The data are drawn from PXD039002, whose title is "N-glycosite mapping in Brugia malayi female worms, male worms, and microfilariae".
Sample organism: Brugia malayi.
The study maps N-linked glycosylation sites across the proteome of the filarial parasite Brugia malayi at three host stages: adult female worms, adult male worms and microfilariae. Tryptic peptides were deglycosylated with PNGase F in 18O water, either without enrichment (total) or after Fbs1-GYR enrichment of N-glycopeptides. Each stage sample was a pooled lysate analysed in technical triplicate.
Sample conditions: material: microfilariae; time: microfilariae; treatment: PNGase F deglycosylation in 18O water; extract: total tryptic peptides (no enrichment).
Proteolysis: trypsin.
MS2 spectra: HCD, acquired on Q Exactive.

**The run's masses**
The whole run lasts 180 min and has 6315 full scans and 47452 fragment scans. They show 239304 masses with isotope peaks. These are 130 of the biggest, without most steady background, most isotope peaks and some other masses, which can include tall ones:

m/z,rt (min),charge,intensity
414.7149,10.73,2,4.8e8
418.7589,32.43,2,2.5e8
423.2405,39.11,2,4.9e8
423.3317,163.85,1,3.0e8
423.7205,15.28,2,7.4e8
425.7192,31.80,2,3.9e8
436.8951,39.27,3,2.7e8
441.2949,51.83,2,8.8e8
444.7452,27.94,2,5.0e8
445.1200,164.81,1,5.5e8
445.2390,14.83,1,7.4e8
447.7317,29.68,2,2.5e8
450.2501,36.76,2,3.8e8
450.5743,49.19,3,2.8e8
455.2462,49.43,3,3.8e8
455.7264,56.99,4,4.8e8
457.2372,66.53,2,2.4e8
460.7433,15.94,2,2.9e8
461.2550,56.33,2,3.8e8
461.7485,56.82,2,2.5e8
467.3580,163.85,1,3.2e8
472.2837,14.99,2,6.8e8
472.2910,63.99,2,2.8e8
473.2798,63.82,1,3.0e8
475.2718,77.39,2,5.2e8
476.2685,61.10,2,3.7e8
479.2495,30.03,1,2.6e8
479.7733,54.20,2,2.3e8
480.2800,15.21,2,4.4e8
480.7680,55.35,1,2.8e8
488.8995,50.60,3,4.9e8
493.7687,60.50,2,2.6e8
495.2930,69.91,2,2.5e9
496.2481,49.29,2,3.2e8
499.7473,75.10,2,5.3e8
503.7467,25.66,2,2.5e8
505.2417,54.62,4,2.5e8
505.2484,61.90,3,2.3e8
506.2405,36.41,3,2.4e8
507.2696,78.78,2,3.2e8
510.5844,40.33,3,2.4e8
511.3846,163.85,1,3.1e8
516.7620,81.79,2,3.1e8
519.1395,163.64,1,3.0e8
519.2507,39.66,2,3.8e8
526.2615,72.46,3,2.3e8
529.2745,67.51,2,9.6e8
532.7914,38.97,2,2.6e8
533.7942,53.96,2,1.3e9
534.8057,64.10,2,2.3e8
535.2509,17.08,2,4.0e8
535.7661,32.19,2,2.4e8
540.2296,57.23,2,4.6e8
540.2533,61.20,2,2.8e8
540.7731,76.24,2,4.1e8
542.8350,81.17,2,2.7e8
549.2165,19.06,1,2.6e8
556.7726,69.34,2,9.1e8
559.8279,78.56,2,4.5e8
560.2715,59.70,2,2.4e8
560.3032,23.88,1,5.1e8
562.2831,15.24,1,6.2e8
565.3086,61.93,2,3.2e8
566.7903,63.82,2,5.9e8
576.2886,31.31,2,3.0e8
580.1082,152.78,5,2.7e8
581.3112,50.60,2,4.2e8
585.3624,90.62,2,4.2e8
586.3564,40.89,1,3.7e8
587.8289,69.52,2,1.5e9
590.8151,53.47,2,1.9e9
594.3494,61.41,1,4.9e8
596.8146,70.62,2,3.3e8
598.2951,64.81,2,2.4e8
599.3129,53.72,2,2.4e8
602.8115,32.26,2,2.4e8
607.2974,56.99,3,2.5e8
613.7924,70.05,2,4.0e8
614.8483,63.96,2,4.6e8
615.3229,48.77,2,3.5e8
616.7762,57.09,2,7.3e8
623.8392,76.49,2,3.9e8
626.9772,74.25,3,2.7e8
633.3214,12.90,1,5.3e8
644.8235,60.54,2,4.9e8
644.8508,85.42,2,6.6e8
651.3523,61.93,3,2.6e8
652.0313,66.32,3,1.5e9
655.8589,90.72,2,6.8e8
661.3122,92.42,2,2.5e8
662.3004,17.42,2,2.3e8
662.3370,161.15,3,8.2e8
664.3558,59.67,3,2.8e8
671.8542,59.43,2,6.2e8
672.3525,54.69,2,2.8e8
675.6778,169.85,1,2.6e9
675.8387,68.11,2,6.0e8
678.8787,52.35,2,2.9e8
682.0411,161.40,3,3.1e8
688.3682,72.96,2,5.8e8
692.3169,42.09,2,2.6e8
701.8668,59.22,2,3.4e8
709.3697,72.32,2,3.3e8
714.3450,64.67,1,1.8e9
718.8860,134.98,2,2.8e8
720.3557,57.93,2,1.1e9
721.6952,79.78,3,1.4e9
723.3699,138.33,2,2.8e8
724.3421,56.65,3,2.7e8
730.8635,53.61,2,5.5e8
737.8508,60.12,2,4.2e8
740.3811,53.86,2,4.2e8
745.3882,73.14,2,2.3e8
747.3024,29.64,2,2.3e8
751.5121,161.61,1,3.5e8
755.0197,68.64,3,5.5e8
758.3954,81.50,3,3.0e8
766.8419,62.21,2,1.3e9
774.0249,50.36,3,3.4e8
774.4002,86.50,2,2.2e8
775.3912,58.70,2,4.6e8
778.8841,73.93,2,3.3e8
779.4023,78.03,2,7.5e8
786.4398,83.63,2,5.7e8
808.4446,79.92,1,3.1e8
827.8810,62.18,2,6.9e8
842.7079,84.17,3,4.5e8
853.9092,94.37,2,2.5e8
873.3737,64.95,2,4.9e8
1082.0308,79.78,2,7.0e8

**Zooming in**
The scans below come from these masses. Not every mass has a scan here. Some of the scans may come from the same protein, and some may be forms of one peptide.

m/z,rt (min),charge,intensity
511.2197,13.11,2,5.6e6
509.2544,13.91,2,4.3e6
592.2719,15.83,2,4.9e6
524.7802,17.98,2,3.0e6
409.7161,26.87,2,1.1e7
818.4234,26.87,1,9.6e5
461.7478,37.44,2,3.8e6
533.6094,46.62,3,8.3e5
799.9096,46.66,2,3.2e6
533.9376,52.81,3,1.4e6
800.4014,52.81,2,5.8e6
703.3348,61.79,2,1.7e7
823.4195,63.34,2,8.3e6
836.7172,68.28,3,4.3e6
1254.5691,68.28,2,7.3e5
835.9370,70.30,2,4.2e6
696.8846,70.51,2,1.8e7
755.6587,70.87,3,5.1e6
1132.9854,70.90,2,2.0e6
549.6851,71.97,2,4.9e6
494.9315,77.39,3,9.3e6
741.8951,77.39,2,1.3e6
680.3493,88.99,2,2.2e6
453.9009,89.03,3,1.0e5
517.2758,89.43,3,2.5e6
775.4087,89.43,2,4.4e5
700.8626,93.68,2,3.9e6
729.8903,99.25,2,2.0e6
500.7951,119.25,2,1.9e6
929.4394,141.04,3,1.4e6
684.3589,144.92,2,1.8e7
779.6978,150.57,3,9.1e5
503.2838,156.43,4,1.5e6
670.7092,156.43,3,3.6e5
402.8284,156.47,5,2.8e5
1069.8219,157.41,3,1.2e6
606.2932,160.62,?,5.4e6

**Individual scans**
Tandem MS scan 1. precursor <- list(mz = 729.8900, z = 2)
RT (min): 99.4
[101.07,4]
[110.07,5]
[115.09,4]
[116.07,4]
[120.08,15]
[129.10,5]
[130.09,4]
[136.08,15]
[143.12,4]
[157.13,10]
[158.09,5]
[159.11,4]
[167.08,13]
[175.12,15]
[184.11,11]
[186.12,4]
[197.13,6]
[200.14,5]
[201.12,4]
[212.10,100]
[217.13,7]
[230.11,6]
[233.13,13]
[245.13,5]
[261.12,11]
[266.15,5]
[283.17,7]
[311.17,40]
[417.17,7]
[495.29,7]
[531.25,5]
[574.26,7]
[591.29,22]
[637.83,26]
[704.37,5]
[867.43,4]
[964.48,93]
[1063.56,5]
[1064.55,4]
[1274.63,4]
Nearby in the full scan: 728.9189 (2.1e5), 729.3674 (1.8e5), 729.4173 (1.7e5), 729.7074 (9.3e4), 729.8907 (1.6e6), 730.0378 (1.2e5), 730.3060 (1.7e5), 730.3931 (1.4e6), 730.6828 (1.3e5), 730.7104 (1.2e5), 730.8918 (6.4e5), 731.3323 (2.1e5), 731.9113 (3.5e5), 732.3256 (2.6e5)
Marked peaks: 120.08 = imm. F, 136.08 = imm. Y, 157.13 = a2, 158.09 = y1-NH3, 175.12 = y1, 184.11 = internal PN-CO, 197.13 = internal VP, 212.10 = internal PN, 217.13 = internal PF-CO, 233.13 = internal PY-CO, 245.13 = internal PF, 261.12 = internal PY, 311.17 = internal PNV, 417.17 = internal PFGD, 495.29 = b5, 574.26 = y5-NH3, 591.29 = y5, 637.83 = y11++, 704.37 = y6, 867.43 = y7, 964.48 = y8, 1063.56 = y9, 1274.63 = y11
Potential peptides:
* ALPNVPYIPFGDR, 99%

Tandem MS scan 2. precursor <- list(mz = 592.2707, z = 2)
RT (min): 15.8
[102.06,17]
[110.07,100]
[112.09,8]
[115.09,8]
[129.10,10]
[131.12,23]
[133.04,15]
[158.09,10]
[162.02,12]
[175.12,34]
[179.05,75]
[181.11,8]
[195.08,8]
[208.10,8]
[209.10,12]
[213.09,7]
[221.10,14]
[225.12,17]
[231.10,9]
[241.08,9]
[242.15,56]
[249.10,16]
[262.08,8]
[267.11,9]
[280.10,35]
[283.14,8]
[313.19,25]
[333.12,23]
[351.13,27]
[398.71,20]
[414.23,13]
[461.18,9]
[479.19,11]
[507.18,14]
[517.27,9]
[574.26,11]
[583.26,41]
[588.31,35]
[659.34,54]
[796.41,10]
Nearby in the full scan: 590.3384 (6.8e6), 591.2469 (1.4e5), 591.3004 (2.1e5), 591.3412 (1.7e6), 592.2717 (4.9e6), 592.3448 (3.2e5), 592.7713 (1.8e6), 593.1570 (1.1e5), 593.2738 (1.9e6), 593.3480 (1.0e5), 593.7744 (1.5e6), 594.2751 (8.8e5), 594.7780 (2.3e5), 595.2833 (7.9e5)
Marked peaks: 102.06 = a1, 110.07 = imm. H, 112.09 = imm. R-NH3, 158.09 = y1-NH3, 175.12 = y1, 181.11 = internal HA-CO, 209.10 = internal HA, 231.10 = a2, 241.08 = b2-H2O, 242.15 = internal AAV, 249.10 = internal EH-H2O, 267.11 = internal EH, 398.71 = y7++, 507.18 = b4-H2O, 517.27 = y4, 583.26 = precursor-H2O++, 588.31 = y5, 659.34 = y6, 796.41 = y7
Potential peptides:
* EEEHAAVNER, 99%

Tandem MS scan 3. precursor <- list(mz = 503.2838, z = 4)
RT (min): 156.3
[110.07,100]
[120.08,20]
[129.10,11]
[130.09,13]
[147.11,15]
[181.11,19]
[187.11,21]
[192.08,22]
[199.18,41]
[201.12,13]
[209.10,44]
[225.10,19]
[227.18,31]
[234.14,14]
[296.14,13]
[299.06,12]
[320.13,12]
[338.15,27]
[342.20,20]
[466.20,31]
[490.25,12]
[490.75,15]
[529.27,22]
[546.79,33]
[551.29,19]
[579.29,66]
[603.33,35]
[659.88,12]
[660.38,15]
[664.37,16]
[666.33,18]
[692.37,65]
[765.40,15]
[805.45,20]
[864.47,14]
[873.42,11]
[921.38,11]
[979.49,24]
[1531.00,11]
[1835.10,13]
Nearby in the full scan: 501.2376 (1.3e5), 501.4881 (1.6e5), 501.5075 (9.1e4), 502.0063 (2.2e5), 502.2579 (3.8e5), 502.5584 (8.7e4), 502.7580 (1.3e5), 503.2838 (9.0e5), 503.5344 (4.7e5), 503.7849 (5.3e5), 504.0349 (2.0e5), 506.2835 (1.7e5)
Marked peaks: 110.07 = imm. H, 129.10 = y1-H2O, 130.09 = y1-NH3, 147.11 = y1, 181.11 = a2, 199.18 = internal IL-CO, 209.10 = b2, 225.10 = internal HS, 227.18 = internal IL, 234.14 = y2, 296.14 = internal SHA, 320.13 = b3-H2O, 338.15 = b3, 342.20 = internal LLD, 466.20 = b5, 490.25 = y9++, 529.27 = y5, 546.79 = y10++, 551.29 = a6, 579.29 = b6, 603.33 = y11++, 659.88 = y12++, 660.38 = y12++ isotope, 664.37 = a7, 666.33 = y6, 692.37 = b7, 765.40 = y7, 805.45 = b8, 864.47 = y8, 979.49 = y9
Potential peptides:
* AHEAGILILLDVVHSHASK, 99%

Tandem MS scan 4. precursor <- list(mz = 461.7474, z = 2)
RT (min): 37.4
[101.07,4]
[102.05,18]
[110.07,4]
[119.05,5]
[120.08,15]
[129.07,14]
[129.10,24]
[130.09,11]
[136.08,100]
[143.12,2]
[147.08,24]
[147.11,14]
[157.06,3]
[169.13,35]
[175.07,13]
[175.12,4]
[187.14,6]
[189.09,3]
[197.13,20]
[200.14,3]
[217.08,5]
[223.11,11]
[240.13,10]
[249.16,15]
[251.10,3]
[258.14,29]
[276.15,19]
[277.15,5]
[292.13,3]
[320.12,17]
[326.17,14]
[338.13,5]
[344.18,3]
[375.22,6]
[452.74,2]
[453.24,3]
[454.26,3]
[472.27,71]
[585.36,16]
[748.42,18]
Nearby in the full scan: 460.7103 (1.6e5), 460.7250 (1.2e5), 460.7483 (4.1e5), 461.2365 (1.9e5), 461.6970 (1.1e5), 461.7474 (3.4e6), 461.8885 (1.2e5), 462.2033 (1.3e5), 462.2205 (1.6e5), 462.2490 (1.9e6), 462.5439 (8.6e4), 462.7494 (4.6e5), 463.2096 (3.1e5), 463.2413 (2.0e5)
Marked peaks: 102.05 = imm. E, 129.10 = y1-H2O, 130.09 = y1-NH3, 136.08 = imm. Y, 147.08 = a2, 147.11 = y1, 157.06 = b2-H2O, 169.13 = internal PV-CO, 175.07 = b2, 197.13 = internal PV, 223.11 = internal SY-CO, 249.16 = internal YI-CO, 251.10 = internal SY, 258.14 = y2-H2O, 276.15 = y2, 277.15 = internal YI, 320.12 = b3-H2O, 326.17 = internal PVE, 338.13 = b3, 375.22 = y3, 452.74 = precursor-H2O++, 454.26 = y4-H2O, 472.27 = y4, 585.36 = y5, 748.42 = y6
Potential peptides:
* SSYIPVEK, 99%

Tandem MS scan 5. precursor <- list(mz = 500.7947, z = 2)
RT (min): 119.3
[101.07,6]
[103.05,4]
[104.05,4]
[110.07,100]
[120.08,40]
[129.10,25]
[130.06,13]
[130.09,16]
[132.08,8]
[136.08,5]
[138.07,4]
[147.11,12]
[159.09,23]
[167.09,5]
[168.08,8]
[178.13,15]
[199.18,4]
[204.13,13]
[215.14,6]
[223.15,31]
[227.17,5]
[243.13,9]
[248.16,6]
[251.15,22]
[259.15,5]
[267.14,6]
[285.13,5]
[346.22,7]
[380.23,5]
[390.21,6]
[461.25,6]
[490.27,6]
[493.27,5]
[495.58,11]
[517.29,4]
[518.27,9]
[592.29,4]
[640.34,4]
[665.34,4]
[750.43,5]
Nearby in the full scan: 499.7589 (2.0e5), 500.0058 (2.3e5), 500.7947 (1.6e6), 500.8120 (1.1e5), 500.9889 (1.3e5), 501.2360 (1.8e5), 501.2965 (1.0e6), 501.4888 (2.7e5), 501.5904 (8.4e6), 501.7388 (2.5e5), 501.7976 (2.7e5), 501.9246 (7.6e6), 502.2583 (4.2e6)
Marked peaks: 110.07 = imm. H, 120.08 = imm. F, 129.10 = y1-H2O, 130.09 = y1-NH3, 147.11 = y1, 199.18 = internal IL-CO, 215.14 = internal LT, 223.15 = a2, 227.17 = internal IL, 243.13 = internal LE, 248.16 = y2, 251.15 = b2, 346.22 = b3-H2O, 493.27 = b4, 640.34 = b5, 750.43 = y6
Potential peptides:
* HILEFLTK, 99%

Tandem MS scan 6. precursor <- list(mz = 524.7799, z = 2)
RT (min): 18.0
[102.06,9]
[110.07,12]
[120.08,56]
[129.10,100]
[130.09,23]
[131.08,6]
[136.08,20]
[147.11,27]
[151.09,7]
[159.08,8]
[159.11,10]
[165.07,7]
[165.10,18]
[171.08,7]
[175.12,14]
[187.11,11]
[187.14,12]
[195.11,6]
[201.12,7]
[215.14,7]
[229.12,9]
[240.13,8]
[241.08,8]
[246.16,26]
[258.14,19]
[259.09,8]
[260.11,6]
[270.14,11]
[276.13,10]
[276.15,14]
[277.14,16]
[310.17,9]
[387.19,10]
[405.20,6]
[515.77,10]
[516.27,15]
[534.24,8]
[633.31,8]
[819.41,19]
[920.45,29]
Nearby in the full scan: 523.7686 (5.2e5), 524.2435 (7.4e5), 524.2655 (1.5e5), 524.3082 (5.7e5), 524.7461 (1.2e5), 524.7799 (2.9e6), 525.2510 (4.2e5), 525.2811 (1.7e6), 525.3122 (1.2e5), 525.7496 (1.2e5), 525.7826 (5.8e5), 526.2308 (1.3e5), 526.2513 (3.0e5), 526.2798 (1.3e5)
Marked peaks: 102.06 = imm. E, 129.10 = y1-H2O, 130.09 = y1-NH3, 147.11 = y1, 258.14 = y2-H2O, 276.15 = y2, 387.19 = y3-H2O, 405.20 = y3, 515.77 = precursor-H2O++, 516.27 = precursor-NH3++, 534.24 = y4, 633.31 = y5, 819.41 = y7, 920.45 = y8
Potential peptides:
* KTSVVEEEK, 99%

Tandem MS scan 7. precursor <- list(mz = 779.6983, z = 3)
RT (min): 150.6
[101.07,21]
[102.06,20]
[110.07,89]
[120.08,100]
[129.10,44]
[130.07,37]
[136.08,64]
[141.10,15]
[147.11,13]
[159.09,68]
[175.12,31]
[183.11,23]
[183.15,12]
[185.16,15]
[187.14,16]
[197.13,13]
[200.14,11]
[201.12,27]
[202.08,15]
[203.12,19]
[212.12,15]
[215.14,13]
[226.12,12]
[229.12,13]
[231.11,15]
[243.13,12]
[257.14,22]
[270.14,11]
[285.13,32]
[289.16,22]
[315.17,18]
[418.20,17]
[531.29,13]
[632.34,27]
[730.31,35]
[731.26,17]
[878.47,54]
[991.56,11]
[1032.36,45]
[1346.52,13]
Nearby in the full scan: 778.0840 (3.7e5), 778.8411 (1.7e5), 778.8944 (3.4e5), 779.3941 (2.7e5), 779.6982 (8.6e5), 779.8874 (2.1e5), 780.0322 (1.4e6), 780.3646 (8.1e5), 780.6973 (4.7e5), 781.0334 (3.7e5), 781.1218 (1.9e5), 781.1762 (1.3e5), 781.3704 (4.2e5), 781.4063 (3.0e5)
Marked peaks: 102.06 = imm. E, 110.07 = imm. H, 120.08 = imm. F, 159.09 = imm. W, 175.12 = y1, 183.11 = internal IS-H2O, 187.14 = internal TL-CO, 197.13 = internal TL-H2O, 201.12 = internal IS, 202.08 = internal SN, 215.14 = internal TL, 229.12 = internal DI, 243.13 = internal LE, 257.14 = a2, 285.13 = b2, 289.16 = y2, 315.17 = internal ISN, 418.20 = y3, 531.29 = y4, 632.34 = y5, 730.31 = b12++, 731.26 = b6, 878.47 = y7, 991.56 = y8, 1032.36 = b8, 1346.52 = b11
Potential peptides:
* HFSDEDWDISNLVFTLENR, 99%

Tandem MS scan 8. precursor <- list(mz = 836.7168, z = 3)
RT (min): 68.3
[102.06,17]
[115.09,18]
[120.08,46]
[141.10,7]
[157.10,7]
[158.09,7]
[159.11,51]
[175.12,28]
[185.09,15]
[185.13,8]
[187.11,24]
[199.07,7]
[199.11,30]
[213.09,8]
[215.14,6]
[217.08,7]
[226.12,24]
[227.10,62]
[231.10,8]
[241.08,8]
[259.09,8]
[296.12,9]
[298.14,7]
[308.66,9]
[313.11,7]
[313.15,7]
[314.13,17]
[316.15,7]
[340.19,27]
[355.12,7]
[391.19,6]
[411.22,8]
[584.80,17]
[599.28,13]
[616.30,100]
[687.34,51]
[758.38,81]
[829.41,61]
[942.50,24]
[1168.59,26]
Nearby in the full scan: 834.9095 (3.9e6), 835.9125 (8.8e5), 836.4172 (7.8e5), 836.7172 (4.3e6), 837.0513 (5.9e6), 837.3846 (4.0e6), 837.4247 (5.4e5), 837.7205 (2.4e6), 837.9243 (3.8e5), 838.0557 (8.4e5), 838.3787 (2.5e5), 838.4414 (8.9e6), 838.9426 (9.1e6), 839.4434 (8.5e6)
Marked peaks: 102.06 = imm. E, 120.08 = imm. F, 157.10 = internal SP-CO, 158.09 = y1-NH3, 159.11 = a2, 175.12 = y1, 185.09 = internal SP, 185.13 = internal LA, 187.11 = b2, 199.07 = internal SE-H2O, 199.11 = internal PE-CO, 213.09 = internal ET-H2O, 217.08 = internal SE, 226.12 = internal PQ, 227.10 = internal PE, 231.10 = internal ET, 241.08 = internal EE-H2O, 259.09 = internal EE, 296.12 = internal SPE-H2O, 298.14 = b3-H2O, 308.66 = y5++, 313.15 = internal PQS, 314.13 = internal SPE, 316.15 = b3, 340.19 = internal PEL, 391.19 = y3, 411.22 = internal PELA, 584.80 = y11++, 599.28 = y5-NH3, 616.30 = y5, 687.34 = y6, 758.38 = y7, 829.41 = y8, 942.50 = y9, 1168.59 = y11
Potential peptides:
* SVEENSETTEFSPELAAAPQSER, 90%

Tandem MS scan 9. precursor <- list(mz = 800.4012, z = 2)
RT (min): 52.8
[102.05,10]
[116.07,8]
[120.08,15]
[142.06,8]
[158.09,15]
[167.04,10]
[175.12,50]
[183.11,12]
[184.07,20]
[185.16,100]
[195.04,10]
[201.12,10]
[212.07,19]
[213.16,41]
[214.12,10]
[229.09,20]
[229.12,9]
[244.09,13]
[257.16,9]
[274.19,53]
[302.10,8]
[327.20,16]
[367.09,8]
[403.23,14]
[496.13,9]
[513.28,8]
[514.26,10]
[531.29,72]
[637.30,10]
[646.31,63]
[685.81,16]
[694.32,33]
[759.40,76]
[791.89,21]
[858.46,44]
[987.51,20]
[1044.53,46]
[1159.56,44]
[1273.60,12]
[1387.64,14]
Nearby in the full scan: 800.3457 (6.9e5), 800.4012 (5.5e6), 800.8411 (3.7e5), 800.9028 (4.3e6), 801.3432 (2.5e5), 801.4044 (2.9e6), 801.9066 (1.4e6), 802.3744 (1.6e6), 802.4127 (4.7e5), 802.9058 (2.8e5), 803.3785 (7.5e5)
Marked peaks: 102.05 = imm. E, 158.09 = y1-NH3, 175.12 = y1, 185.16 = a2, 201.12 = internal EV-CO, 213.16 = b2, 214.12 = internal VN, 229.09 = internal NN, 229.12 = internal EV, 244.09 = internal DQ, 257.16 = y2-NH3, 274.19 = y2, 302.10 = internal N(deam)GE, 327.20 = b3, 403.23 = y3, 513.28 = y4-H2O, 514.26 = y4-NH3, 531.29 = y4, 637.30 = y11++, 646.31 = y5, 685.81 = y12-NH3++, 694.32 = y12++, 759.40 = y6, 791.89 = precursor-NH3++, 858.46 = y7, 987.51 = y8, 1044.53 = y9, 1159.56 = y10, 1273.60 = y11, 1387.64 = y12
Potential peptides:
* LVNNN(deam)GEVIDQEVR, 99%

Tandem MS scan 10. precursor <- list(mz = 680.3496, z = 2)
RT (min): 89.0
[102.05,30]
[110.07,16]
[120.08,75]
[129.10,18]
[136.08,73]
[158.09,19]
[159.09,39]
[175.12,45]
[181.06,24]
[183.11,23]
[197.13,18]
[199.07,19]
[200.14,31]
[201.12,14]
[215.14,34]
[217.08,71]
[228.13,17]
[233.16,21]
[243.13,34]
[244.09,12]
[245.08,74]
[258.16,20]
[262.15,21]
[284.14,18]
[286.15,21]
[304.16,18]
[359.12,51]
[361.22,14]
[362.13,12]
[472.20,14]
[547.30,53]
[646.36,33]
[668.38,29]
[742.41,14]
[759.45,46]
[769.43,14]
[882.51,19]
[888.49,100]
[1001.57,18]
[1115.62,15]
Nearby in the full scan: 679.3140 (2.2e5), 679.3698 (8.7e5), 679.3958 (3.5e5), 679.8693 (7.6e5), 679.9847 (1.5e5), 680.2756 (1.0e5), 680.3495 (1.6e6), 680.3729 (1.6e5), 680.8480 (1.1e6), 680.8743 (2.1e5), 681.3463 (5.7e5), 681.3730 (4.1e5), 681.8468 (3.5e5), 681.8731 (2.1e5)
Marked peaks: 102.05 = imm. E, 158.09 = y1-NH3, 159.09 = imm. W, 175.12 = y1, 200.14 = internal NI-CO, 215.14 = internal IE-CO, 217.08 = a2, 228.13 = internal NI, 243.13 = internal IE, 244.09 = internal EN, 245.08 = b2, 258.16 = internal VW-CO, 262.15 = y2, 286.15 = internal VW, 359.12 = b3, 361.22 = y3, 472.20 = b4, 547.30 = y4, 646.36 = y5, 759.45 = y6, 888.49 = y7, 1001.57 = y8, 1115.62 = y9
Potential peptides:
* DENIELVWVSR, 99%

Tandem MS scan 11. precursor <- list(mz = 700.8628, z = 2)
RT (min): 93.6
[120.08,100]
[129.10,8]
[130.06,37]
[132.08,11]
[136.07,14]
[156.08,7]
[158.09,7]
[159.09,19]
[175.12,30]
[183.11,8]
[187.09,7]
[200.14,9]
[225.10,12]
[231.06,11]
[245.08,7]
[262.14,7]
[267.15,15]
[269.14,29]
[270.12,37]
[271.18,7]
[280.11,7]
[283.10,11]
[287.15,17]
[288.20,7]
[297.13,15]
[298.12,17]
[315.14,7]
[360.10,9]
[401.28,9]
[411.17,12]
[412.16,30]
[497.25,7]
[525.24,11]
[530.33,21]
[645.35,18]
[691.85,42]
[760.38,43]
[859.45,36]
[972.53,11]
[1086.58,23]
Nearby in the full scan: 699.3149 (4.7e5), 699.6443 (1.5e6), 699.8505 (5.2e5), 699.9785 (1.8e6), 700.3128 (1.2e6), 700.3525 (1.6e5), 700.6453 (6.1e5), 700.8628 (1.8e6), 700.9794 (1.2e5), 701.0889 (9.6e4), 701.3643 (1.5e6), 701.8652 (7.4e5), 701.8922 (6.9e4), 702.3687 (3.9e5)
Marked peaks: 158.09 = y1-NH3, 159.09 = imm. W, 175.12 = y1, 231.06 = internal DD, 245.08 = internal DE, 271.18 = y2-NH3, 287.15 = a2, 288.20 = y2, 297.13 = b2-H2O, 298.12 = b2-NH3, 315.14 = b2, 360.10 = internal DDE, 401.28 = y3, 411.17 = b3-H2O, 412.16 = b3-NH3, 525.24 = b4-NH3, 530.33 = y4, 645.35 = y5, 691.85 = precursor-H2O++, 760.38 = y6, 859.45 = y7, 972.53 = y8, 1086.58 = y9
Potential peptides:
* QWNLVDDELLR, 99%

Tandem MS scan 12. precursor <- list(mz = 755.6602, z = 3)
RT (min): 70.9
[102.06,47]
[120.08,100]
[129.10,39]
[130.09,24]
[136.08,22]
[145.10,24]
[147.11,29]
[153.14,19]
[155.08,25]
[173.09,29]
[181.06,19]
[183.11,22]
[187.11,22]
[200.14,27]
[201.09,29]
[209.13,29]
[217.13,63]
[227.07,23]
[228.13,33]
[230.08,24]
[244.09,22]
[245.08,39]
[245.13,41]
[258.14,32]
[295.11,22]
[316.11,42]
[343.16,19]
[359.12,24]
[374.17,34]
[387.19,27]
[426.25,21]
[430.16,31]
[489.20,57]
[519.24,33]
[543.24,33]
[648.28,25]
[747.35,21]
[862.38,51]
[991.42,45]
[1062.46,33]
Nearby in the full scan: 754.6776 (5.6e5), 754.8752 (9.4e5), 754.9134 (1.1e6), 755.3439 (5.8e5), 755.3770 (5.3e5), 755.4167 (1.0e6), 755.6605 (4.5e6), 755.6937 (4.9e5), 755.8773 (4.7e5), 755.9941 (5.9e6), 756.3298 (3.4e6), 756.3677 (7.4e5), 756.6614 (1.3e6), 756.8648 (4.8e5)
Marked peaks: 102.06 = imm. E, 120.08 = imm. F, 129.10 = y1-H2O, 130.09 = y1-NH3, 145.10 = internal AT-CO, 147.11 = y1, 155.08 = internal AT-H2O, 173.09 = internal AT, 200.14 = a2, 201.09 = internal EA, 217.13 = internal PF-CO, 227.07 = internal DE-H2O, 228.13 = b2, 230.08 = internal ND, 244.09 = internal EN, 245.08 = internal DE, 245.13 = internal PF, 258.14 = y2-H2O, 316.11 = internal DEA, 343.16 = b3, 359.12 = internal NDE, 374.17 = internal PFE, 387.19 = y3-H2O, 430.16 = internal NDEA, 489.20 = internal PFED, 519.24 = y4, 543.24 = b5, 648.28 = y5, 747.35 = y6, 862.38 = y7, 991.42 = y8, 1062.46 = y9
Potential peptides:
* INDEAPFEDATAEDVENEEK, 99%

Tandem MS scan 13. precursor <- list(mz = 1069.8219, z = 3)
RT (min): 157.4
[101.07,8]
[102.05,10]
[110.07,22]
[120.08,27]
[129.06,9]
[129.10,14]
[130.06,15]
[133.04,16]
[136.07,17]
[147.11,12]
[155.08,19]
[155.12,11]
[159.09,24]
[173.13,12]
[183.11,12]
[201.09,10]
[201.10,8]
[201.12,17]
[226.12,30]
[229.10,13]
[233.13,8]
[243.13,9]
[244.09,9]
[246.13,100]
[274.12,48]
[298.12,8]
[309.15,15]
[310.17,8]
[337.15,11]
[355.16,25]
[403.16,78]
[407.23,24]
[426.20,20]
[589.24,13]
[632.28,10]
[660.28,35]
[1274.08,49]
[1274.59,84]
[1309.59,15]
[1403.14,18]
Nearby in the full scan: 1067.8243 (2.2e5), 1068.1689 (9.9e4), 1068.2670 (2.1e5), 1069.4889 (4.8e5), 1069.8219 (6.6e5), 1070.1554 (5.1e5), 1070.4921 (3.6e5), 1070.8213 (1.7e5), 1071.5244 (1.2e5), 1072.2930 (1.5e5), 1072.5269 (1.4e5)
Marked peaks: 101.07 = internal GA-CO, 102.05 = imm. E, 110.07 = imm. H, 120.08 = imm. F, 129.06 = internal GA, 129.10 = y1-H2O, 133.04 = a1, 136.07 = imm. Y, 147.11 = y1, 155.08 = internal PG, 159.09 = imm. W, 173.13 = internal LS-CO, 183.11 = internal LS-H2O, 201.09 = internal AE, 201.12 = internal LS, 226.12 = internal APG, 243.13 = internal LE, 246.13 = a2, 274.12 = b2, 310.17 = y2, 355.16 = internal PGAE, 403.16 = b3, 407.23 = y3, 426.20 = internal PGAEA, 589.24 = b4, 632.28 = a5, 660.28 = b5, 1274.08 = y23++, 1274.59 = y23++ isotope, 1309.59 = y24++
Potential peptides:
* C(cam)LEWAPGAEALSLVGDFNDWNTESHPYK via the M+1 peak, 90%

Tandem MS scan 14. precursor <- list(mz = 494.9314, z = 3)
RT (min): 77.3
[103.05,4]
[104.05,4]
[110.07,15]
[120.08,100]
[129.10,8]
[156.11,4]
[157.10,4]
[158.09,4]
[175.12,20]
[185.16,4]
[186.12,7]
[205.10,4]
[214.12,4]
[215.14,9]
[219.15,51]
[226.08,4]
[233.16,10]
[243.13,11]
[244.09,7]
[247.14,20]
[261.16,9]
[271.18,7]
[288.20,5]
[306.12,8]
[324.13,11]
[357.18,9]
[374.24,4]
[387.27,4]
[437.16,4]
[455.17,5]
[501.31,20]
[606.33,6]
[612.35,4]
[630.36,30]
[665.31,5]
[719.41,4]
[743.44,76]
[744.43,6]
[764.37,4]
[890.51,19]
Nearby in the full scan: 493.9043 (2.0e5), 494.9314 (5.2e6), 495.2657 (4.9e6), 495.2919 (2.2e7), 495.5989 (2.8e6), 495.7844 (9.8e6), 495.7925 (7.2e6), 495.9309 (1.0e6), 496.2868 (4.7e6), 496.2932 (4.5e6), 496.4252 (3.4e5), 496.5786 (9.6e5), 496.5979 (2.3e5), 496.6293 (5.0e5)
Marked peaks: 104.05 = imm. M, 110.07 = imm. H, 129.10 = y1-H2O, 261.16 = y2, 306.12 = b3-H2O, 324.13 = b3, 374.24 = y3, 437.16 = b4-H2O, 455.17 = b4, 606.33 = y5, 665.31 = b6, 719.41 = y6, 764.37 = b7
Potential peptides:
* EGHMPLVLTMINK, 90%
Likely also present: VFLENVIR, charge 2, m/z 495.29; its peaks: 175.12 = y1, 247.14 = b2, 288.20 = y2, 387.27 = y3, 501.31 = y4, 630.36 = y5, 743.44 = y6, 890.51 = y7

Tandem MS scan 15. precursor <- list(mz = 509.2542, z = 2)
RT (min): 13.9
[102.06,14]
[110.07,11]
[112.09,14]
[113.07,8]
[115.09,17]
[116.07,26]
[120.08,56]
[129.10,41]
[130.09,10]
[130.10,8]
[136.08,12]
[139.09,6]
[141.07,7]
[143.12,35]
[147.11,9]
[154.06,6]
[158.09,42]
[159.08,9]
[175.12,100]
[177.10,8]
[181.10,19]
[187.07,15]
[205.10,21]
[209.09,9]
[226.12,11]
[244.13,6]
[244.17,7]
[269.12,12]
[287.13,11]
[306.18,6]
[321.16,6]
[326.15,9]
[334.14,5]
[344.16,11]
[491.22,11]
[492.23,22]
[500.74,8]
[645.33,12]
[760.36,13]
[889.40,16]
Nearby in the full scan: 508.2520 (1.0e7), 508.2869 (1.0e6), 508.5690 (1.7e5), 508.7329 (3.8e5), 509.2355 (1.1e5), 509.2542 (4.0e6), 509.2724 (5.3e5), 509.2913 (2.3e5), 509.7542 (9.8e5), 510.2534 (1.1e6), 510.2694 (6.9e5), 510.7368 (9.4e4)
Marked peaks: 102.06 = imm. E, 112.09 = imm. R-NH3, 158.09 = y1-NH3, 175.12 = y1, 287.13 = y2-NH3, 500.74 = precursor-NH3++, 645.33 = y5, 760.36 = y6, 889.40 = y7
Potential peptides:
* KEDLNNER, 90%

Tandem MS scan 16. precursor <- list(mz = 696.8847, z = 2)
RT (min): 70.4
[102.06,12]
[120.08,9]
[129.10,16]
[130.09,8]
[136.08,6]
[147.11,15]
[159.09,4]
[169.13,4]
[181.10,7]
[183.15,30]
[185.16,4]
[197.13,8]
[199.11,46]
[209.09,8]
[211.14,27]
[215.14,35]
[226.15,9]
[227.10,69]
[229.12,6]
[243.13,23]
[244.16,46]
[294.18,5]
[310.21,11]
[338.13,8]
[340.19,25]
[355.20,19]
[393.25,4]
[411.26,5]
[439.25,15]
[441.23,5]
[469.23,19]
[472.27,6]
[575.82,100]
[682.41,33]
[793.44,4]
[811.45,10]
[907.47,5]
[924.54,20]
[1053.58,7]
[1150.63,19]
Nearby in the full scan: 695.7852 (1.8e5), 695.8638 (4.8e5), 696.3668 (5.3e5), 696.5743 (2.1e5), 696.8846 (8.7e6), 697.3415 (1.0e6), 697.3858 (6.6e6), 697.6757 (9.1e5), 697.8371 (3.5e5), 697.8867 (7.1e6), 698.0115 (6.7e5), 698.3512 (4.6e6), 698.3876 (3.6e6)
Marked peaks: 102.06 = imm. E, 129.10 = y1-H2O, 130.09 = y1-NH3, 147.11 = y1, 183.15 = internal PI-CO, 199.11 = internal EP-CO, 209.09 = internal EP-H2O, 211.14 = internal PI, 215.14 = a2, 226.15 = y2-H2O, 227.10 = internal EP, 229.12 = internal VE, 243.13 = b2, 244.16 = y2, 310.21 = internal PIV, 340.19 = b3, 355.20 = y3-H2O, 439.25 = internal EPIV, 441.23 = a4, 469.23 = b4, 472.27 = y4, 575.82 = y10++, 682.41 = y6, 793.44 = y7-H2O, 811.45 = y7, 924.54 = y8, 1053.58 = y9, 1150.63 = y10
Potential peptides:
* IEPELEPIVEPK, 99%

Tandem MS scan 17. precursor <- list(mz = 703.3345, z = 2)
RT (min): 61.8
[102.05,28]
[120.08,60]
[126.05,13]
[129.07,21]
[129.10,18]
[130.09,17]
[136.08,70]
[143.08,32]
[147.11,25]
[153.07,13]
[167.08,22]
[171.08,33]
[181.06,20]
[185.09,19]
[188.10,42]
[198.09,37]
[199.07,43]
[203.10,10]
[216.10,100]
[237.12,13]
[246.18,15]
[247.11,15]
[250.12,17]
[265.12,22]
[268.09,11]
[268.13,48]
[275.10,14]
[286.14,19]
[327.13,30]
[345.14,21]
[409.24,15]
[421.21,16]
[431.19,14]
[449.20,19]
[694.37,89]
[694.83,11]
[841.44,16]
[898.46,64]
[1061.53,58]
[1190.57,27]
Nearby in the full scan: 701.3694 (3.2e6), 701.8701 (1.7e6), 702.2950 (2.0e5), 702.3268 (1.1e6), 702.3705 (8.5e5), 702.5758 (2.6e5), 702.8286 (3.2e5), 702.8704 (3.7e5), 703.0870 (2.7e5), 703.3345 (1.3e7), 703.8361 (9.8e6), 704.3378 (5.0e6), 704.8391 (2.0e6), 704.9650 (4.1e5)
Marked peaks: 102.05 = imm. E, 120.08 = imm. F, 129.10 = y1-H2O, 130.09 = y1-NH3, 136.08 = imm. Y, 147.11 = y1, 167.08 = internal PS-H2O, 185.09 = internal PS, 188.10 = a2, 198.09 = b2-H2O, 199.07 = b2-NH3, 216.10 = b2, 237.12 = internal TY-CO, 246.18 = y2, 247.11 = internal TY-H2O, 265.12 = internal TY, 268.13 = internal PST-H2O, 286.14 = internal PST, 327.13 = b3-H2O, 345.14 = b3, 409.24 = y3, 449.20 = internal PSTY, 694.37 = y6, 841.44 = y7, 898.46 = y8, 1061.53 = y9, 1190.57 = y10
Potential peptides:
* NTEYGFPSTYVK, 99%

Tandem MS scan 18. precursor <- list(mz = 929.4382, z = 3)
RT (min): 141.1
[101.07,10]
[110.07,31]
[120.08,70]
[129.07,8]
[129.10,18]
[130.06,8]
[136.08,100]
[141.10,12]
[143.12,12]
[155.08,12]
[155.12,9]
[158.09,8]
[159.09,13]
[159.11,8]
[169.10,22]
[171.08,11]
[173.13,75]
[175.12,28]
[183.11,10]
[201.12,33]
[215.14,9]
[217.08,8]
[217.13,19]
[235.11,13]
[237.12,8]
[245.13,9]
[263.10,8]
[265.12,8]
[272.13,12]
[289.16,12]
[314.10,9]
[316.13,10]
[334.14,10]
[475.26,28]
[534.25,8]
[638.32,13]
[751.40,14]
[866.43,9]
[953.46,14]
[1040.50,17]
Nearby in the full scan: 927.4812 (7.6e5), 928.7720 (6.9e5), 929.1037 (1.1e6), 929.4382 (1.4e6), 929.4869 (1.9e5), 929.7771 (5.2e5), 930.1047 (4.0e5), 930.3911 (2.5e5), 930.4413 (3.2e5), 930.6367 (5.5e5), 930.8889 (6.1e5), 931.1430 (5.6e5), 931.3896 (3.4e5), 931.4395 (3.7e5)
Marked peaks: 120.08 = imm. F, 136.08 = imm. Y, 155.08 = internal GP, 158.09 = y1-NH3, 173.13 = a2, 175.12 = y1, 183.11 = b2-H2O, 201.12 = b2, 217.08 = internal DT, 217.13 = internal PF-CO, 235.11 = internal FS, 237.12 = internal YT-CO, 245.13 = internal PF, 263.10 = internal FD, 265.12 = internal YT, 272.13 = y2-NH3, 289.16 = y2, 475.26 = y4, 534.25 = b5-H2O, 638.32 = y5, 751.40 = y6, 866.43 = y7, 953.46 = y8, 1040.50 = y9
Potential peptides:
* SIYTSIFDDTVNSGPFSSDLYSVNR via the M+2 peak, 85%
* SIYTSIFDDTVN(deam)SGPFSSDLYSVNR via the M+1 peak, 5%
The extra dalton could be deamidation or an isotope peak.

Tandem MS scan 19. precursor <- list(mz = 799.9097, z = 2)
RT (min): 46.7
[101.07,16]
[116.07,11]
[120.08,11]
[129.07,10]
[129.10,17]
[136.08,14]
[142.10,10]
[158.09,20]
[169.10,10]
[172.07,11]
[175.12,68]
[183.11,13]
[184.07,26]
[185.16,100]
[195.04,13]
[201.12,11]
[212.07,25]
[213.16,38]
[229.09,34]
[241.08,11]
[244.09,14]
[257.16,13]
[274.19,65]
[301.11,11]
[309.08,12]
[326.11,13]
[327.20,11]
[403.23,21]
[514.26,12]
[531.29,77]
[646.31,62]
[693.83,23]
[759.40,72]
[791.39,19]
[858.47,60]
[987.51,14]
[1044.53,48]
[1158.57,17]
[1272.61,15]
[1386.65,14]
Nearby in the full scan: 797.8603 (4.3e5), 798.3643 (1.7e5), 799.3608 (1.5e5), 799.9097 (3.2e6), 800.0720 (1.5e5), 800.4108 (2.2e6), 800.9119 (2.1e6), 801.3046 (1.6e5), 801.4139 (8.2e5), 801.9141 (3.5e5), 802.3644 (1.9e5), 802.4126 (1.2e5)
Against scan 9, the neutral mass is about 0.98 Da lighter. The peaks in common include scan 9's y2, y3, y4, y5, y6, y7, y8 and y9. Moved by the same mass, divided by the ion's charge: scan 9's y10 to 1158.57, y11 to 1272.61, y12 to 1386.65, y12++ to 693.83.
Marked peaks: 101.07 = imm. Q, 158.09 = y1-NH3, 172.07 = internal NG, 175.12 = y1, 185.16 = a2, 213.16 = b2, 229.09 = internal NN, 244.09 = internal DQ, 257.16 = y2-NH3, 274.19 = y2, 301.11 = internal NGE, 327.20 = b3, 403.23 = y3, 514.26 = y4-NH3, 531.29 = y4, 646.31 = y5, 693.83 = y12++, 759.40 = y6, 791.39 = precursor-NH3++, 858.47 = y7, 987.51 = y8, 1044.53 = y9, 1158.57 = y10, 1272.61 = y11, 1386.65 = y12
Potential peptides:
* LVNNNGEVIDQEVR, 99%

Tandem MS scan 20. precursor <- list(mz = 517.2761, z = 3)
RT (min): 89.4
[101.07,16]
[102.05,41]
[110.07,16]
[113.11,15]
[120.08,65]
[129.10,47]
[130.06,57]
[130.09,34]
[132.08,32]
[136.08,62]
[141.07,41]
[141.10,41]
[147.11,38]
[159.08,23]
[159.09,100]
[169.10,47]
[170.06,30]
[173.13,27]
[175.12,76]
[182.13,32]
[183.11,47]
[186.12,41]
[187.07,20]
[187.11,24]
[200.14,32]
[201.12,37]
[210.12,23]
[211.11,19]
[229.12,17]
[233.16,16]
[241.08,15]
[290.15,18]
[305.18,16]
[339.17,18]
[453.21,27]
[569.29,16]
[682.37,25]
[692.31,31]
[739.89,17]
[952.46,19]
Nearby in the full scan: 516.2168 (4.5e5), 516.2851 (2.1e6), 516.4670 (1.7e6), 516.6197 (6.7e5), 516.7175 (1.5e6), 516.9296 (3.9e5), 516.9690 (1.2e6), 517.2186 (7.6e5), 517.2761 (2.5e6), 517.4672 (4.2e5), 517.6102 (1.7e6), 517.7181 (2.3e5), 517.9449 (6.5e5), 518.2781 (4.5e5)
Marked peaks: 102.05 = imm. E, 120.08 = imm. F, 129.10 = y1-H2O, 130.09 = y1-NH3, 147.11 = y1, 159.08 = a2, 187.07 = b2, 200.14 = y2-H2O, 201.12 = y2-NH3, 305.18 = y3, 569.29 = y9++, 682.37 = y11++, 692.31 = y6, 739.89 = y12++, 952.46 = y8
Potential peptides:
* ADLIK(cam)FIEEESAK, 90%

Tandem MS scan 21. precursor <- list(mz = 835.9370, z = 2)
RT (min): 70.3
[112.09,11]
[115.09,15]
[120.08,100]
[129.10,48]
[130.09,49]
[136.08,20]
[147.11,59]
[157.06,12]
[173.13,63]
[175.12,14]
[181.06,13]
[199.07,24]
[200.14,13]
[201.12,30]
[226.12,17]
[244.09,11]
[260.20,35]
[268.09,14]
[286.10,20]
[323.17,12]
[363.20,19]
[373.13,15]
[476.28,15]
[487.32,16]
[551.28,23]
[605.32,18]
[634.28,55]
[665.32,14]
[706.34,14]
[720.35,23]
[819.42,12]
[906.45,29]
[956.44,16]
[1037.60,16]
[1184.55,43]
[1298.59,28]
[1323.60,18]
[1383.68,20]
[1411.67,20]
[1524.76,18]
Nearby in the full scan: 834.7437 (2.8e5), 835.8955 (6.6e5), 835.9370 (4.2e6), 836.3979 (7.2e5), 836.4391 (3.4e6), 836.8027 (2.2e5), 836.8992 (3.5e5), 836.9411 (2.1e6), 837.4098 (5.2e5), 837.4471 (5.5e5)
Marked peaks: 112.09 = imm. R-NH3, 129.10 = y1-H2O, 130.09 = y1-NH3, 147.11 = y1, 199.07 = b2-H2O, 226.12 = internal PQ, 260.20 = y2, 286.10 = b3-H2O, 323.17 = internal PPQ, 373.13 = b4-H2O, 487.32 = y4, 551.28 = internal PPQLD, 634.28 = b6, 665.32 = internal PPQLDN, 706.34 = b13++, 956.44 = b9, 1037.60 = y9, 1184.55 = b11, 1298.59 = b12, 1383.68 = a13, 1411.67 = b13, 1524.76 = b14
Potential peptides:
* (ac)-SSSSSRPPQLDNLLK, 90%

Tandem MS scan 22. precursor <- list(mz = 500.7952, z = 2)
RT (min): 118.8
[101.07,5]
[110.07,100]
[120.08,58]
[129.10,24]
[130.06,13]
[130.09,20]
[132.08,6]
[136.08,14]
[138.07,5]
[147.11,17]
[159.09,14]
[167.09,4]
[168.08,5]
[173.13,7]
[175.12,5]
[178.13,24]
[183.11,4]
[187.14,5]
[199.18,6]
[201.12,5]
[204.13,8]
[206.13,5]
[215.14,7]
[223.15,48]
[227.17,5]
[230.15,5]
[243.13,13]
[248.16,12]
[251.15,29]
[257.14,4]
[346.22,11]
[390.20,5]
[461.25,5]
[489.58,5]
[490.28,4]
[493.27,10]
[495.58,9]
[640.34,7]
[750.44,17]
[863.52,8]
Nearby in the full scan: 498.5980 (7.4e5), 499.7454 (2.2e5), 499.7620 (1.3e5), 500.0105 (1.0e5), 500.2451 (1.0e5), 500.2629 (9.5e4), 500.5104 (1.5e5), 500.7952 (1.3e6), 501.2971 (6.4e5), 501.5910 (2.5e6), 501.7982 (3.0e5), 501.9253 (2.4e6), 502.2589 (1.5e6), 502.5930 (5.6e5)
Same precursor as scan 5. The peaks in common include scan 5's b2, b4, b5, y1, y2 and y6.
Marked peaks: 110.07 = imm. H, 120.08 = imm. F, 129.10 = y1-H2O, 130.09 = y1-NH3, 147.11 = y1, 187.14 = internal LT-CO, 199.18 = internal IL-CO, 215.14 = internal LT, 223.15 = a2, 227.17 = internal IL, 230.15 = y2-H2O, 243.13 = internal LE, 248.16 = y2, 251.15 = b2, 346.22 = b3-H2O, 390.20 = internal LEF, 493.27 = b4, 640.34 = b5, 750.44 = y6, 863.52 = y7
Potential peptides:
* HILEFLTK, 99%

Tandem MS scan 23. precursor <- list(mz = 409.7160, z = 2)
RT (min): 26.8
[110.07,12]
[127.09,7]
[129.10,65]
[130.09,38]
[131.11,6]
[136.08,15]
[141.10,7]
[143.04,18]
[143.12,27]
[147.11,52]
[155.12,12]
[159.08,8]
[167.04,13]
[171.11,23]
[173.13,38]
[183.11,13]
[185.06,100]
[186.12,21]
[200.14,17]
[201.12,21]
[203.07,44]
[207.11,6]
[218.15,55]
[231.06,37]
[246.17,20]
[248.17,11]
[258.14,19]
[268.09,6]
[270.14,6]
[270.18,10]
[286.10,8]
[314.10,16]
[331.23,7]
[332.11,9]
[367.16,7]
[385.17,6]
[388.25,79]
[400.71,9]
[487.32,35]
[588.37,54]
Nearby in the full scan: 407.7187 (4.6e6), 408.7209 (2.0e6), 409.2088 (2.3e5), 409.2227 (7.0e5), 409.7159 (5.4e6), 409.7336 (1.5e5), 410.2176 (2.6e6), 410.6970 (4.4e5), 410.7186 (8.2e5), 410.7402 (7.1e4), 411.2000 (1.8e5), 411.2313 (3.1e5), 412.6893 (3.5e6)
Marked peaks: 129.10 = y1-H2O, 130.09 = y1-NH3, 143.12 = internal GL-CO, 147.11 = y1, 171.11 = internal GL, 200.14 = y2-H2O, 201.12 = y2-NH3, 203.07 = a2, 218.15 = y2, 231.06 = b2, 258.14 = internal TVG, 270.18 = internal VGL, 314.10 = b3-H2O, 331.23 = y3, 332.11 = b3, 388.25 = y4, 400.71 = precursor-H2O++, 487.32 = y5, 588.37 = y6
Potential peptides:
* DDTVGLAK, 99%

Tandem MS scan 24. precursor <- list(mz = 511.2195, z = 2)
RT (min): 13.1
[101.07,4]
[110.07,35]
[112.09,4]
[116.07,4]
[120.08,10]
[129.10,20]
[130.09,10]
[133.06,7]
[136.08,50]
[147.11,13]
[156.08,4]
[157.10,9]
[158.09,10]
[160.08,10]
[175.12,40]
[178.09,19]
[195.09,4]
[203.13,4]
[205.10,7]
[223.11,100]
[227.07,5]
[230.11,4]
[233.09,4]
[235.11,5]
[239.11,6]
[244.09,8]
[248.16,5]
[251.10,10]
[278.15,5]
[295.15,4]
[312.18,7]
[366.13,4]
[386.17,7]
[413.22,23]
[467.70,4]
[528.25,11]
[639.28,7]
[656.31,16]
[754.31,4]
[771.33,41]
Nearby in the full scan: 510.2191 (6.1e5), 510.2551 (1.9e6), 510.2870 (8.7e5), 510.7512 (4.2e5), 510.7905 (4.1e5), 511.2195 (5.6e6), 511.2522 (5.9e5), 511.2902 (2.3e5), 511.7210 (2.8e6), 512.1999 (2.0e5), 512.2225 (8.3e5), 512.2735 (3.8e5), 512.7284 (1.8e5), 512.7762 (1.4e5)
Marked peaks: 101.07 = imm. Q, 110.07 = imm. H, 112.09 = imm. R-NH3, 136.08 = imm. Y, 158.09 = y1-NH3, 175.12 = y1, 223.11 = a2, 233.09 = b2-H2O, 239.11 = internal TH, 244.09 = internal DQ, 251.10 = b2, 295.15 = y2-NH3, 312.18 = y2, 366.13 = b3, 386.17 = y6++, 413.22 = y3, 467.70 = y7++, 528.25 = y4, 639.28 = y5-NH3, 656.31 = y5, 754.31 = y6-NH3, 771.33 = y6
Potential peptides:
* SYDQDTHR, 99%

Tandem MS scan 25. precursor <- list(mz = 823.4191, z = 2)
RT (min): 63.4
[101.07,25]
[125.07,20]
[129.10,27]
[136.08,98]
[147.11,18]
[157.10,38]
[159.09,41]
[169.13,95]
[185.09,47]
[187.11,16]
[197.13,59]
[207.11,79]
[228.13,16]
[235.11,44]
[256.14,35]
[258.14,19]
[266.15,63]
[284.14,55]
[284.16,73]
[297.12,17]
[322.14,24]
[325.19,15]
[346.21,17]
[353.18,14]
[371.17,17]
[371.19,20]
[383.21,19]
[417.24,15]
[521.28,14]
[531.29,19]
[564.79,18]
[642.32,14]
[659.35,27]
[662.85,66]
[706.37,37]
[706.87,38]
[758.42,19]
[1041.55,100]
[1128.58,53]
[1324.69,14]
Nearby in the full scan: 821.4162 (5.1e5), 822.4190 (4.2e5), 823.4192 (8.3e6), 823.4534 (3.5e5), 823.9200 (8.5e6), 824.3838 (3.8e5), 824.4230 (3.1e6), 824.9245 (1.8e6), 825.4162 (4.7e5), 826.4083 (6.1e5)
Marked peaks: 101.07 = imm. Q, 129.10 = y1-H2O, 136.08 = imm. Y, 147.11 = y1, 157.10 = internal SP-CO, 159.09 = imm. W, 169.13 = internal PV-CO, 185.09 = internal SP, 187.11 = internal VS, 197.13 = internal PV, 207.11 = a2, 228.13 = internal VQ, 235.11 = b2, 256.14 = internal PW-CO, 258.14 = y2-NH3, 266.15 = internal SPV-H2O, 284.14 = internal PW, 284.16 = internal SPV, 322.14 = b3, 346.21 = y3, 371.17 = internal SPW, 371.19 = internal SPVS, 383.21 = internal PWV, 417.24 = y4, 521.28 = y9++, 531.29 = y5, 564.79 = y10++, 642.32 = y6-NH3, 659.35 = y6, 662.85 = y12++, 706.37 = y13++, 706.87 = y13++ isotope, 758.42 = y7, 1041.55 = y9, 1128.58 = y10, 1324.69 = y12
Potential peptides:
* AYSPVSPWVQNAAQK, 99%

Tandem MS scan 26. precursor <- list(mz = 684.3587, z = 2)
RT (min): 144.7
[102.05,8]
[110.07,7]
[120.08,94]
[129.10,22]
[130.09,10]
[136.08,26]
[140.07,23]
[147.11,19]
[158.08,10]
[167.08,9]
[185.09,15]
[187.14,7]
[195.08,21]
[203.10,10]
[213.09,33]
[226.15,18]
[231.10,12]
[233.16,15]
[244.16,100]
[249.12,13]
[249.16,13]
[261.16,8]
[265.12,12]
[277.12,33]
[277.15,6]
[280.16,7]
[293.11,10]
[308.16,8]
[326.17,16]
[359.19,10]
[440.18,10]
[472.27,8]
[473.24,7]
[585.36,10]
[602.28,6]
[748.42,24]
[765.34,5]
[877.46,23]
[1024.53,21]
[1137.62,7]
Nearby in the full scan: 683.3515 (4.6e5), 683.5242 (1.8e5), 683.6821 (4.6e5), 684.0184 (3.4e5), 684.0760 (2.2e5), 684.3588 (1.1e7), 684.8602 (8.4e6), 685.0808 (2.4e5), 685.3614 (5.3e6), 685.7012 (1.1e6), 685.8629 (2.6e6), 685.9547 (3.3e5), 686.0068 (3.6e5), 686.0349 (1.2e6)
Marked peaks: 102.05 = a1, 120.08 = imm. F, 129.10 = y1-H2O, 130.09 = y1-NH3, 136.08 = imm. Y, 147.11 = y1, 203.10 = a2, 213.09 = b2-H2O, 226.15 = y2-H2O, 231.10 = b2, 233.16 = internal LF-CO, 244.16 = y2, 249.12 = internal FE-CO, 249.16 = internal YL-CO, 261.16 = internal LF, 265.12 = internal EY-CO, 277.12 = internal FE, 277.15 = internal YL, 293.11 = internal EY, 326.17 = b3-H2O, 359.19 = y3, 440.18 = internal FEY, 472.27 = y4, 473.24 = b4-H2O, 585.36 = y5, 602.28 = b5-H2O, 748.42 = y6, 765.34 = b6-H2O, 877.46 = y7, 1024.53 = y8, 1137.62 = y9
Potential peptides:
* ETLFEYLLDPK, 99%

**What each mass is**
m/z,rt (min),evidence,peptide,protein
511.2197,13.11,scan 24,SYDQDTHR,"Bm5950, isoform a (A0A0J9XPZ5)"
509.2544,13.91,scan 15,KEDLNNER,"Bm5950, isoform a (A0A0J9XPZ5)"
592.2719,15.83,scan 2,EEEHAAVNER,"Bm5950, isoform a (A0A0J9XPZ5)"
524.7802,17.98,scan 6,KTSVVEEEK,"Bm5950, isoform a (A0A0J9XPZ5)"
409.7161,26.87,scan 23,DDTVGLAK,Bm3648 (A0A0H5S870)
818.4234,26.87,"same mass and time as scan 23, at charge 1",DDTVGLAK,Bm3648 (A0A0H5S870)
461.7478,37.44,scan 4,SSYIPVEK,"Bm5950, isoform a (A0A0J9XPZ5)"
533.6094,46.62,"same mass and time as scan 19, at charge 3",LVNNNGEVIDQEVR,protein-disulfide reductase (A0A0K0J682)
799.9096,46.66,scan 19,LVNNNGEVIDQEVR,protein-disulfide reductase (A0A0K0J682)
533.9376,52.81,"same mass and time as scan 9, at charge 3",LVNNN(deam)GEVIDQEVR,protein-disulfide reductase (A0A0K0J682)
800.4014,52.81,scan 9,LVNNN(deam)GEVIDQEVR,protein-disulfide reductase (A0A0K0J682)
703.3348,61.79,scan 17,NTEYGFPSTYVK,"Bm5950, isoform a (A0A0J9XPZ5)"
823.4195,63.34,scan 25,AYSPVSPWVQNAAQK,"Bm5950, isoform a (A0A0J9XPZ5)"
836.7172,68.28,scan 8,SVEENSETTEFSPELAAAPQSER,"Bm5950, isoform a (A0A0J9XPZ5)"
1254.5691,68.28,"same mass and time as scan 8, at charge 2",SVEENSETTEFSPELAAAPQSER,"Bm5950, isoform a (A0A0J9XPZ5)"
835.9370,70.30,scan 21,(ac)-SSSSSRPPQLDNLLK,"1,4-alpha-glucan branching enzyme (A0A4E9FA70)"
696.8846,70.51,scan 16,IEPELEPIVEPK,"Bm5950, isoform a (A0A0J9XPZ5)"
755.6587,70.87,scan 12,INDEAPFEDATAEDVENEEK,"Bm5950, isoform a (A0A0J9XPZ5)"
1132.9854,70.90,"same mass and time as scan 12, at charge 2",INDEAPFEDATAEDVENEEK,"Bm5950, isoform a (A0A0J9XPZ5)"
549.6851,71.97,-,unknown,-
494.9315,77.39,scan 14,EGHMPLVLTMINK,Bm3648 (A0A0H5S870)
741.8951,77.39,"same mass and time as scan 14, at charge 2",EGHMPLVLTMINK,Bm3648 (A0A0H5S870)
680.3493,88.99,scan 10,DENIELVWVSR,protein-disulfide reductase (A0A0K0J682)
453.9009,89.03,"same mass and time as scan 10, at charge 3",DENIELVWVSR,protein-disulfide reductase (A0A0K0J682)
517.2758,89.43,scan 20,ADLIK(cam)FIEEESAK,Bma-cyc-2.2
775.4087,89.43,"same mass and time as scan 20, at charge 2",ADLIK(cam)FIEEESAK,Bma-cyc-2.2
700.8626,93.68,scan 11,QWNLVDDELLR,"1,4-alpha-glucan branching enzyme (A0A4E9FA70)"
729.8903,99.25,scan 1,ALPNVPYIPFGDR,protein-disulfide reductase (A0A0K0J682)
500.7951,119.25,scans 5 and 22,HILEFLTK,protein-disulfide reductase (A0A0K0J682)
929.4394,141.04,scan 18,SIYTSIFDDTVNSGPFSSDLYSVNR via the M+2 peak,"Bm5950, isoform a (A0A0J9XPZ5)"
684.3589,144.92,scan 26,ETLFEYLLDPK,Bma-cyc-2.2
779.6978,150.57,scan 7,HFSDEDWDISNLVFTLENR,"1,4-alpha-glucan branching enzyme (A0A4E9FA70)"
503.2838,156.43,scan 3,AHEAGILILLDVVHSHASK,"1,4-alpha-glucan branching enzyme (A0A4E9FA70)"
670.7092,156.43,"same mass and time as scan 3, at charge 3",AHEAGILILLDVVHSHASK,"1,4-alpha-glucan branching enzyme (A0A4E9FA70)"
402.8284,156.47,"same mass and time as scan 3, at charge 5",AHEAGILILLDVVHSHASK,"1,4-alpha-glucan branching enzyme (A0A4E9FA70)"
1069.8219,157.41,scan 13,C(cam)LEWAPGAEALSLVGDFNDWNTESHPYK via the M+1 peak,"1,4-alpha-glucan branching enzyme (A0A4E9FA70)"
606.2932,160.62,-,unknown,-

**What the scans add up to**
- Scans 1, 5, 9, 10, 19 and 22: 4 peptides of protein-disulfide reductase (Bm1_31550, A0A0K0J682). These scans cover residues 74-84, 98-118 and 129-142 of its 164 residues.
- Scans 2, 4, 6, 8, 12, 15, 16, 17, 18, 24 and 25: 11 peptides of Bm5950, isoform a (Bm5950, A0A0J9XPZ5). These scans cover residues 333-340, 532-540, 576-598, 614-625, 649-668, 679-688, 725-732, 747-754, 756-770, 785-809 and 927-938 of its 1018 residues.
- Scans 3, 7, 11, 13 and 21: 5 peptides of 1,4-alpha-glucan branching enzyme (Bm5528, A0A4E9FA70). These scans cover residues 2-16, 70-97, 259-277, 432-450 and 549-559 of its 687 residues.
- Scans 14 and 23: 2 peptides of Bm3648 (Bm3648, A0A0H5S870). These scans cover residues 11-18 and 327-339 of its 481 residues.
- Scans 20 and 26: 2 peptides of BMA-CYC-2.2 (Bma-cyc-2.2, A0A0K0J057). These scans cover residues 66-76 and 96-108 of its 108 residues.